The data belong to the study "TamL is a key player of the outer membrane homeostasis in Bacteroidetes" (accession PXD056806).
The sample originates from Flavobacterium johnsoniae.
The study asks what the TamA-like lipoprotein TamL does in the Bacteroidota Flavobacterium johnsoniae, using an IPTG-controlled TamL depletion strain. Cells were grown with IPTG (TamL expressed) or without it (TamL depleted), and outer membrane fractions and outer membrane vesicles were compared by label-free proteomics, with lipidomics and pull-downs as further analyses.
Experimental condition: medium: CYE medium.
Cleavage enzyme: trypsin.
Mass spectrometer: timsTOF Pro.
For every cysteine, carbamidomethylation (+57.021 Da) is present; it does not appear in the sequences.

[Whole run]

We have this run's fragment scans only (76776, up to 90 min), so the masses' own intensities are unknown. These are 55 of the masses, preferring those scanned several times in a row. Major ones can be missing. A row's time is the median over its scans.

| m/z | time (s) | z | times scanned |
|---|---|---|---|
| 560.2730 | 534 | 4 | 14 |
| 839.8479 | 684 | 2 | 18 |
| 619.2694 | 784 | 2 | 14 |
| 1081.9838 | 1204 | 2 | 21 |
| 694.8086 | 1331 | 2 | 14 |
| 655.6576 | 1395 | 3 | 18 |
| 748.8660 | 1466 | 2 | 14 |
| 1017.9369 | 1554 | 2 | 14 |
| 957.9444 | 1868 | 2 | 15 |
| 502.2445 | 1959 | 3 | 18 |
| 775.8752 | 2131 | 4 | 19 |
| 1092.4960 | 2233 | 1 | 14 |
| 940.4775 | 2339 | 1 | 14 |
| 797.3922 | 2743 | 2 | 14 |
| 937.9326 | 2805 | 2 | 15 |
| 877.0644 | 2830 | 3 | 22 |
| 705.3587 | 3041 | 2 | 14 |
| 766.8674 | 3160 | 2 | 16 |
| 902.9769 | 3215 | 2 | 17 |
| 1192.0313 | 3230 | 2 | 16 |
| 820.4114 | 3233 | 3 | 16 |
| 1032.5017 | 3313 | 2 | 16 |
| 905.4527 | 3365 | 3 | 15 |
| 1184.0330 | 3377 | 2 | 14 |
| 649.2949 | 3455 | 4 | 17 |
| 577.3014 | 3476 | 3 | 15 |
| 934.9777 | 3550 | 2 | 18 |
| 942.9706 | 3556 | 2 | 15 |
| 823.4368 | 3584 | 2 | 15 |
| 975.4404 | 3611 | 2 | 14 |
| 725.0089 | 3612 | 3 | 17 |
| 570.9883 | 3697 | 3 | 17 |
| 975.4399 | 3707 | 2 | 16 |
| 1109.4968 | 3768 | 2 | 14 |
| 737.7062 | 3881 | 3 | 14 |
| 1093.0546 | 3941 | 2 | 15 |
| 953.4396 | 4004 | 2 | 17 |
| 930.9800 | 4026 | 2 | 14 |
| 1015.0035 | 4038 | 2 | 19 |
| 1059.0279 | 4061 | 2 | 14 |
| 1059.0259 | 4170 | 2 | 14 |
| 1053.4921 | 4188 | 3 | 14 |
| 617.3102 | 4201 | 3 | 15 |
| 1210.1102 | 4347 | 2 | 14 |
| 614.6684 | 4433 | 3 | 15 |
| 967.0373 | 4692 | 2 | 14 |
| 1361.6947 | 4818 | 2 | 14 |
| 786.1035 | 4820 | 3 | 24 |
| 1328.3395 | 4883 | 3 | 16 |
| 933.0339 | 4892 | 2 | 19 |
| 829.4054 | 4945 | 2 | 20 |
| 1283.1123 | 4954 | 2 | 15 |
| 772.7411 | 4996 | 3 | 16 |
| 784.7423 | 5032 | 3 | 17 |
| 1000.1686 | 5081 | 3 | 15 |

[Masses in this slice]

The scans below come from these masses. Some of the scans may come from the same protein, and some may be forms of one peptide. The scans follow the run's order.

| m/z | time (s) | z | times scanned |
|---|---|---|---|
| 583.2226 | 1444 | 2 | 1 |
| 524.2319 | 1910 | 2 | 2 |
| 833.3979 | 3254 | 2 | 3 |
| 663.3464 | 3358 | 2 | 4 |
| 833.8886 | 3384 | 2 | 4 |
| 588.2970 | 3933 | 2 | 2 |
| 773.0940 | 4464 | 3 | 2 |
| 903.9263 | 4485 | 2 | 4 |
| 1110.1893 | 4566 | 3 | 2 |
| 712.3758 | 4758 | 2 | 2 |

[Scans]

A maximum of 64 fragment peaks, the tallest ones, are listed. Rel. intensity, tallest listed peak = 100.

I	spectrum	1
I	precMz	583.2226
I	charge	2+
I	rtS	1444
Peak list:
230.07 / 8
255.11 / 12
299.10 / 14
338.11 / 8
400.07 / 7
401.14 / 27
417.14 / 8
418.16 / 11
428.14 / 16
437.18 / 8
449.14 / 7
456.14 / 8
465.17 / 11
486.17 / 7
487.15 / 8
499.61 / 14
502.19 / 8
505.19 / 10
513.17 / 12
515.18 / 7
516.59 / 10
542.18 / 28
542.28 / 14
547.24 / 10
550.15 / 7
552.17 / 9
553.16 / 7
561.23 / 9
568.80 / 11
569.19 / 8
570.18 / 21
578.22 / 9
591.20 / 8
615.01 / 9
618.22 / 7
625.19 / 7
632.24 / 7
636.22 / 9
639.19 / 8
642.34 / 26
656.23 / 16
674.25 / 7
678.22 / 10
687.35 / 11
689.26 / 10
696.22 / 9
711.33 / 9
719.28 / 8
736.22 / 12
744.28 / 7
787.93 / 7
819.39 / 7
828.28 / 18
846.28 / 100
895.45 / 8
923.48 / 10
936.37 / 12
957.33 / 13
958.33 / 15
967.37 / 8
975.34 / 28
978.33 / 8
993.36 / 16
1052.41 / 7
Annotated peaks:
mz,ion
936.37,y11
230.07,b2
401.14,b5
846.28,b10
993.36,b11
561.23,y6-H2O
569.19,b7-H2O
570.18,b7-NH3
656.23,b8-H2O
828.28,b10-H2O
975.34,b11-H2O
Leading candidate: NDGGGEGSGDFPG
Est. probability: 90%
Protein: TonB-dependent receptor (Fjoh_4785, A5FAJ0)

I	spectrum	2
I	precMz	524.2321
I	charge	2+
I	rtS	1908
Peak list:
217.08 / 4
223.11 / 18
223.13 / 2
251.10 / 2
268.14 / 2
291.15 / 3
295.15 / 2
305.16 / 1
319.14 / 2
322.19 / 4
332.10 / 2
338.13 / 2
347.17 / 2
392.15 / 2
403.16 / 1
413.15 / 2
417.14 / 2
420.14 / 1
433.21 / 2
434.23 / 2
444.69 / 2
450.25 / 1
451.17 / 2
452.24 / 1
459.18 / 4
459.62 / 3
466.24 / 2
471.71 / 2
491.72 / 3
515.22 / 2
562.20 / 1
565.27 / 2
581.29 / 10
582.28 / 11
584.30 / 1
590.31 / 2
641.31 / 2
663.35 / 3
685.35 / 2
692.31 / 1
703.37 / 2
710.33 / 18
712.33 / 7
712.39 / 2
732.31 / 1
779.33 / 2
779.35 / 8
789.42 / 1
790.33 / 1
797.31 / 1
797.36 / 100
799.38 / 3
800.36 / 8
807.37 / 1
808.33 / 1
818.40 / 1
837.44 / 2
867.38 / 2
Annotated peaks:
mz,ion
322.19,y2
450.25,y3
581.29,y4
291.15,y4++
710.33,y5
797.36,y6
251.10,b2
338.13,b3
305.16,y2-NH3
692.31,y5-H2O
779.35,y6-H2O
471.71,y7-H2O++
223.11,a2
515.22,precursor-H2O++
217.08,internal-SE
Leading candidate: SYSEMQFR
Est. probability: 99%
Protein: TonB-dependent receptor (Fjoh_4785, A5FAJ0)

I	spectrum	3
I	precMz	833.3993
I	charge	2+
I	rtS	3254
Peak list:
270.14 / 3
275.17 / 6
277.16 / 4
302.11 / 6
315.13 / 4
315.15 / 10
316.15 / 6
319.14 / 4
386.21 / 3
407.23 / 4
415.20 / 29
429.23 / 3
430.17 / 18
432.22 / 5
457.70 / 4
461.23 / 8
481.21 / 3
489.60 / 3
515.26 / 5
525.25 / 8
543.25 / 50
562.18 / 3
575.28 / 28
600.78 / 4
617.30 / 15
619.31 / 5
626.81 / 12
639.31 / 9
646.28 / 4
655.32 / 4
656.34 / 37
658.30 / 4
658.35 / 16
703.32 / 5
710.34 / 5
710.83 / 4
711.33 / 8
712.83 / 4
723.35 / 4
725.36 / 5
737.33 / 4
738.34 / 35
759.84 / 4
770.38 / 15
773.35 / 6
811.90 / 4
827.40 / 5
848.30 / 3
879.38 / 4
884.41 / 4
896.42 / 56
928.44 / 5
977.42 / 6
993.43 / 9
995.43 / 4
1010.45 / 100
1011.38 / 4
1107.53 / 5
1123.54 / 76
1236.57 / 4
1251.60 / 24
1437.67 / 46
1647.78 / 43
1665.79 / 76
Annotated peaks:
mz,ion
275.17,y2
461.23,y4
575.28,y5
738.34,y6
896.42,y8
1010.45,y9
1123.54,y10
1251.60,y11
1437.67,y12
415.20,b3
543.25,b4
656.34,b5
770.38,b6
827.40,b7
928.44,b8
386.21,y3-H2O
879.38,y8-NH3
993.43,y9-NH3
617.30,y11-H2O++
710.34,y12-H2O++
710.83,y12-NH3++
525.25,b4-H2O
639.31,b5-NH3
515.26,a4
1665.79,precursor
302.11,internal-DW
315.13,internal-GEQ
315.15,internal-WQ
430.17,internal-DWQ
Leading candidate: IDWQLNGTYNGEQK
Est. probability: 99%
Protein: TonB-dependent receptor (Fjoh_4785, A5FAJ0)

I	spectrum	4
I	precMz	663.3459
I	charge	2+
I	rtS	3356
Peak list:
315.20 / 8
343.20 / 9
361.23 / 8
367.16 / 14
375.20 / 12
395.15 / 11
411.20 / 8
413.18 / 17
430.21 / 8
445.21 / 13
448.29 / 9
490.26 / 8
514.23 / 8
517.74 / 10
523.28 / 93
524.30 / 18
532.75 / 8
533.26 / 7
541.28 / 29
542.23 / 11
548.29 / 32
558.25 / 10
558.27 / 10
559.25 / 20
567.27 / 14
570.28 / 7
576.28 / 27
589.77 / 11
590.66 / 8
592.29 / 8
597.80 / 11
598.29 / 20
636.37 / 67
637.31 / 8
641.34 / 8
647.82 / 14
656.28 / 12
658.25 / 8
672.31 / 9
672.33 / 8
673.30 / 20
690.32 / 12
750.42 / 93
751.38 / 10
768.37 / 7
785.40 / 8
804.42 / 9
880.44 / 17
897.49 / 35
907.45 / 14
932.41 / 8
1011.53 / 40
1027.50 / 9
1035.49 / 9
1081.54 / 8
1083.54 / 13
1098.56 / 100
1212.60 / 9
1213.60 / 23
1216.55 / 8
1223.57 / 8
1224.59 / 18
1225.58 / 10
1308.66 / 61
Annotated peaks:
mz,ion
523.28,y4
636.37,y5
750.42,y6
897.49,y7
1011.53,y8
1098.56,y9
1212.60,y10
576.28,b5
690.32,b6
343.20,y3-NH3
880.44,y7-NH3
1081.54,y9-NH3
597.80,y10-H2O++
598.29,y10-NH3++
411.20,b4-H2O
558.27,b5-H2O
559.25,b5-NH3
672.31,b6-H2O
673.30,b6-NH3
785.40,b7-H2O
375.20,internal-FNL
Leading candidate: LNSNFNLYNVK
Est. probability: 99%
Protein: TonB-dependent receptor (Fjoh_4785, A5FAJ0)

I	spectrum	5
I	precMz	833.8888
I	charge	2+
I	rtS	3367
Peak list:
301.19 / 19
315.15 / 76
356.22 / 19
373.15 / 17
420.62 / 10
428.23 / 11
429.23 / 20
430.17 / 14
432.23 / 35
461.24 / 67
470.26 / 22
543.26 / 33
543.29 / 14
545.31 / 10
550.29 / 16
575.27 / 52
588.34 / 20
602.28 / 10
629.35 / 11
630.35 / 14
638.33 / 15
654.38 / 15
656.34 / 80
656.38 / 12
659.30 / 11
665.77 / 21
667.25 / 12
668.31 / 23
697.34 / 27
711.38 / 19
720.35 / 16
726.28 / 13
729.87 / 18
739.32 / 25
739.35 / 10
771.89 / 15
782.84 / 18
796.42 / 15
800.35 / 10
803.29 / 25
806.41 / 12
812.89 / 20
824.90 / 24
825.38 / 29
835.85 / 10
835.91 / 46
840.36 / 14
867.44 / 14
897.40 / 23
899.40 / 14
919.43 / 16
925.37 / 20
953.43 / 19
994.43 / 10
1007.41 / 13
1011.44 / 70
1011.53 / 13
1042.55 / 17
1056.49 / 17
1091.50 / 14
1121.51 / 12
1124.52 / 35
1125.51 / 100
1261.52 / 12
Against scan 3, the neutral mass is about 0.98 Da heavier. Shared peaks include that scan's b4, b5 and y4. Shifted by that mass: that scan's y6 to 739.32, y8 to 897.40, y9 to 1011.44, y10 to 1124.52.
Annotated peaks:
mz,ion
461.24,y4
739.32,y6
840.36,y7
897.40,y8
1011.44,y9
1124.52,y10
543.26,b4
656.34,b5
1091.50,b9
994.43,y9-NH3
638.33,b5-H2O
824.90,precursor-H2O++
825.38,precursor-NH3++
430.17,internal-DWQ
Leading candidate: IDWQLNGTYN(deam)GEQK
Est. probability: 98%
Protein: TonB-dependent receptor (Fjoh_4785, A5FAJ0)

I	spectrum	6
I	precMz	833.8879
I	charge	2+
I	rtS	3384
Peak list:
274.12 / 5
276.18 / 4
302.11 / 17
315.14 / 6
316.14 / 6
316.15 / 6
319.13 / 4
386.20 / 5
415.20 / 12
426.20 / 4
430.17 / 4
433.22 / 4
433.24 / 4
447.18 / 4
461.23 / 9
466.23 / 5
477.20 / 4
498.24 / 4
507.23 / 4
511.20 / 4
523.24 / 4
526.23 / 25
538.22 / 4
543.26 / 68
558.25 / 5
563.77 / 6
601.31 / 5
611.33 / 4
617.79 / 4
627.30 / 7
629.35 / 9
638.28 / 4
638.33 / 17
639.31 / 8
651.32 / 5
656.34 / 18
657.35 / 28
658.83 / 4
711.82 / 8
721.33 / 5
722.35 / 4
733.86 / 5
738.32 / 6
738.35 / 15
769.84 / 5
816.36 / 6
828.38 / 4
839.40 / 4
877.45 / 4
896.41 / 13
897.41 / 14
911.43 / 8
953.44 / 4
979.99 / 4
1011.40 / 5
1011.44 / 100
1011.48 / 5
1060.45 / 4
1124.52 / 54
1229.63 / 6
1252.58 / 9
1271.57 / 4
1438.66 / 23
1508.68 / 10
Same precursor as scan 5 and at about the same time. A modification may sit on another residue here, which would move the fragments between the two sites. Shared peaks include that scan's b4, b5, y4, y9 and y10.
Annotated peaks:
mz,ion
461.23,y4
738.35,y6
839.40,y7
896.41,y8
1011.44,y9
1124.52,y10
1252.58,y11
1438.66,y12
415.20,b3
543.26,b4
656.34,b5
828.38,b7
386.20,y3-H2O
558.25,y5-NH3
617.79,y11-H2O++
526.23,b4-NH3
638.33,b5-H2O
639.31,b5-NH3
911.43,b8-H2O
274.12,internal-DW-CO
302.11,internal-DW
315.14,internal-WQ
430.17,internal-DWQ
897.41,y8 M+1
Leading candidate: IDWQLN(deam)GTYNGEQK
Est. probability: 99%
Protein: TonB-dependent receptor (Fjoh_4785, A5FAJ0)

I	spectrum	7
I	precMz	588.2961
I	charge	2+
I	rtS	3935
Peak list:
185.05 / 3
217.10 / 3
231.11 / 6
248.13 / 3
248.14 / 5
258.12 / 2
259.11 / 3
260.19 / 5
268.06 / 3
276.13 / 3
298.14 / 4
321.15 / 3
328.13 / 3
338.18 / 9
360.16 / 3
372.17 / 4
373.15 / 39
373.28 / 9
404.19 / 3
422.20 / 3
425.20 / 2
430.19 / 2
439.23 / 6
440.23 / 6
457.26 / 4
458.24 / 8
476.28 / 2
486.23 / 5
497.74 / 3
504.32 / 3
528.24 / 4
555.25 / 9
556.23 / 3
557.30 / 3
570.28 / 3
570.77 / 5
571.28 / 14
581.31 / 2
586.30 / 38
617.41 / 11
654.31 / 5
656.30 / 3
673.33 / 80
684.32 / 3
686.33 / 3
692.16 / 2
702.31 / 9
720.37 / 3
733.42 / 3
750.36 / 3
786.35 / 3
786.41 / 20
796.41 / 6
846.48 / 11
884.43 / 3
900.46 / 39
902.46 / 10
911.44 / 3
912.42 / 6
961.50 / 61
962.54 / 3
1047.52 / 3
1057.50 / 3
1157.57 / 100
Annotated peaks:
mz,ion
338.18,y2
439.23,y3
586.30,y4
673.33,y5
786.41,y6
900.46,y7
1047.52,y8
422.20,y3-NH3
656.30,y5-NH3
258.12,b2-H2O
259.11,b2-NH3
372.17,b3-H2O
373.15,b3-NH3
486.23,b4-NH3
Leading candidate: QFNLSFTYR
Est. probability: 99%
Protein: TonB-dependent receptor (Fjoh_4785, A5FAJ0)

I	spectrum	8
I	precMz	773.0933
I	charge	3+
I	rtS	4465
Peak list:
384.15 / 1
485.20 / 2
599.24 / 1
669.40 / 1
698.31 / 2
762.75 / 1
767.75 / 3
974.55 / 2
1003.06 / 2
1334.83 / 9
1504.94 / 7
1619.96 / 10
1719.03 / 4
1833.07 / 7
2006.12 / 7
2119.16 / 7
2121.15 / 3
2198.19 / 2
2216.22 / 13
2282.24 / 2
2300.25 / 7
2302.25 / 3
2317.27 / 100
Annotated peaks:
mz,ion
1334.83,y12
1504.94,y14
1619.96,y15
1719.03,y16
1833.07,y17
974.55,y18++
1003.06,y19++
2119.16,y20
2216.22,y21
485.20,b5
599.24,b6
698.31,b7
2198.19,y21-H2O
2317.27,precursor
384.15,internal-PNGD
Leading candidate: TPNGDNVDGIPVILSRPINLGR
Est. probability: 90%
Protein: TonB-dependent receptor (Fjoh_4785, A5FAJ0)

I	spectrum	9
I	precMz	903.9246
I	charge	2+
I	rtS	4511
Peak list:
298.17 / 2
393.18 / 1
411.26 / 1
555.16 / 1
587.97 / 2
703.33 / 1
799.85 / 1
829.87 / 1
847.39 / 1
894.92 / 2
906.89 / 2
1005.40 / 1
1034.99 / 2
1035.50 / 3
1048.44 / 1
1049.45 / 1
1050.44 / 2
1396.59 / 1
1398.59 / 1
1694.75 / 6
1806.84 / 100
Annotated peaks:
mz,ion
393.18,y3
703.33,y5
1048.44,y8
1396.59,y11
847.39,y14++
298.17,b3
411.26,b4
894.92,precursor-H2O++
1806.84,precursor
1049.45,y8 M+1
1050.44,y8 M+2
Leading candidate: IPSINSFSEEFYMSR
Est. probability: 90%
Protein: Transcriptional regulator, GntR family (SAMN05444388_11287, A0A1M6Z887)

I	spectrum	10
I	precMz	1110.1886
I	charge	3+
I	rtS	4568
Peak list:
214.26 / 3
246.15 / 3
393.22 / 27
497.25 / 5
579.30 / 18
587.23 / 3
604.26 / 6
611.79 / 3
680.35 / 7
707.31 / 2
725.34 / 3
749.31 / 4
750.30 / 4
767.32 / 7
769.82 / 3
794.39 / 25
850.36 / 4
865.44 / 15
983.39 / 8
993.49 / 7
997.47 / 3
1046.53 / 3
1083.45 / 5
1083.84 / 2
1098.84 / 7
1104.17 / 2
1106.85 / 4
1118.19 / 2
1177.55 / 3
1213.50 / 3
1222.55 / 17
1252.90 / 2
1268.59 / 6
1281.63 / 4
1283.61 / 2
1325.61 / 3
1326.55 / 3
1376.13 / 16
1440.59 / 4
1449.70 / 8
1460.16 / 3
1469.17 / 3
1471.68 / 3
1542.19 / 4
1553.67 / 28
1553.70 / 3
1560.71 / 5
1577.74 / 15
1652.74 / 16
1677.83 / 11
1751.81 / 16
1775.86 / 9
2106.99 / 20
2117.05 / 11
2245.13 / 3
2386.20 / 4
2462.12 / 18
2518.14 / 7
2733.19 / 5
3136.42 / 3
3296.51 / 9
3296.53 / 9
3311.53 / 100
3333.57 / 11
Annotated peaks:
mz,ion
246.15,y2
393.22,y3
579.30,y4
680.35,y5
794.39,y6
865.44,y7
993.49,y8
497.25,y8++
1222.55,y10
611.79,y10++
1449.70,y12
725.34,y12++
1577.74,y13
1775.86,y15
2117.05,y18
2245.13,y19
1281.63,y22++
604.26,b6
767.32,b7
983.39,b9
1326.55,b12
1440.59,b13
1553.67,b14
1652.74,b15
1751.81,b16
2106.99,b19
1560.71,y13-NH3
587.23,b6-NH3
749.31,b7-H2O
750.30,b7-NH3
850.36,b8-H2O
2518.14,b23-NH3
2733.19,b25-NH3
3136.42,b28-H2O
1104.17,precursor-H2O+++
Leading candidate: TTGENTYTDTQNNLVVQNLDNQANTWFAR
Est. probability: 99%
Protein: TonB-dependent receptor (Fjoh_4785, A5FAJ0)

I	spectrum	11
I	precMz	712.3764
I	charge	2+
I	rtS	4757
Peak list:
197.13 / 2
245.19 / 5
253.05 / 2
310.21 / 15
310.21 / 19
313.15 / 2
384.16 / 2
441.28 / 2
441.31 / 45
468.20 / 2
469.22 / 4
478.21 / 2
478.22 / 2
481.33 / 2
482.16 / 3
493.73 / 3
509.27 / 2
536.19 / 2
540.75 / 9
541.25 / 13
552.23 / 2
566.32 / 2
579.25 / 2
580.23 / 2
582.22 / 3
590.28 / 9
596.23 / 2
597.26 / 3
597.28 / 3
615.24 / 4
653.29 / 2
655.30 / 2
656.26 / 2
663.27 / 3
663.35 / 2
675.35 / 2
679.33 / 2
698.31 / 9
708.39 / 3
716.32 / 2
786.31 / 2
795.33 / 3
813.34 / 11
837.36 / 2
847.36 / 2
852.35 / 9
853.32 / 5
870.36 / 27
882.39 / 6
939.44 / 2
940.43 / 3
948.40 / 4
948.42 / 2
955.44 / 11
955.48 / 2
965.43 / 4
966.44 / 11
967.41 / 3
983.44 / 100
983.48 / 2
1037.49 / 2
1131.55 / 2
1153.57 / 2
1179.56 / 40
Annotated peaks:
mz,ion
245.19,y2
441.31,y4
313.15,b3
698.31,b7
813.34,b8
870.36,b9
983.44,b10
1179.56,b12
582.22,b6-NH3
795.33,b8-H2O
852.35,b9-H2O
853.32,b9-NH3
965.43,b10-H2O
955.44,a10
197.13,internal-PV
310.21,internal-IPV
597.26,internal-PNGDNV
Leading candidate: TPNGDNVDGIPVIL
Est. probability: 90%
Protein: TonB-dependent receptor (Fjoh_4785, A5FAJ0)

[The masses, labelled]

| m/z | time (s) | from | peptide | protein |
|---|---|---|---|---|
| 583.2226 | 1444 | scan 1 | NDGGGEGSGDFPG | TonB-dependent receptor (A5FAJ0) |
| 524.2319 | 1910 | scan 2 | SYSEMQFR | TonB-dependent receptor (A5FAJ0) |
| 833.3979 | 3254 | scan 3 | IDWQLNGTYNGEQK | TonB-dependent receptor (A5FAJ0) |
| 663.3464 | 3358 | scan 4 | LNSNFNLYNVK | TonB-dependent receptor (A5FAJ0) |
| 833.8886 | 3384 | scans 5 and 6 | IDWQLN(deam)GTYNGEQK | TonB-dependent receptor (A5FAJ0) |
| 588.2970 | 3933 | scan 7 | QFNLSFTYR | TonB-dependent receptor (A5FAJ0) |
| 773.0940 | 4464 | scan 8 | TPNGDNVDGIPVILSRPINLGR | TonB-dependent receptor (A5FAJ0) |
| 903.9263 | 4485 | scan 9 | IPSINSFSEEFYMSR | Transcriptional regulator, GntR family (A0A1M6Z887) |
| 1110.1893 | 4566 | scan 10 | TTGENTYTDTQNNLVVQNLDNQANTWFAR | TonB-dependent receptor (A5FAJ0) |
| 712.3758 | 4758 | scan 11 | TPNGDNVDGIPVIL | TonB-dependent receptor (A5FAJ0) |

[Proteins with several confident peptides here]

- Scans 1, 2, 3, 4, 5, 6, 7, 8, 10 and 11: 8 peptides of TonB-dependent receptor (Fjoh_4785, A5FAJ0). These scans cover residues 615-636, 656-695, 706-719, 776-783, 786-794 and 810-822 of its 822 residues.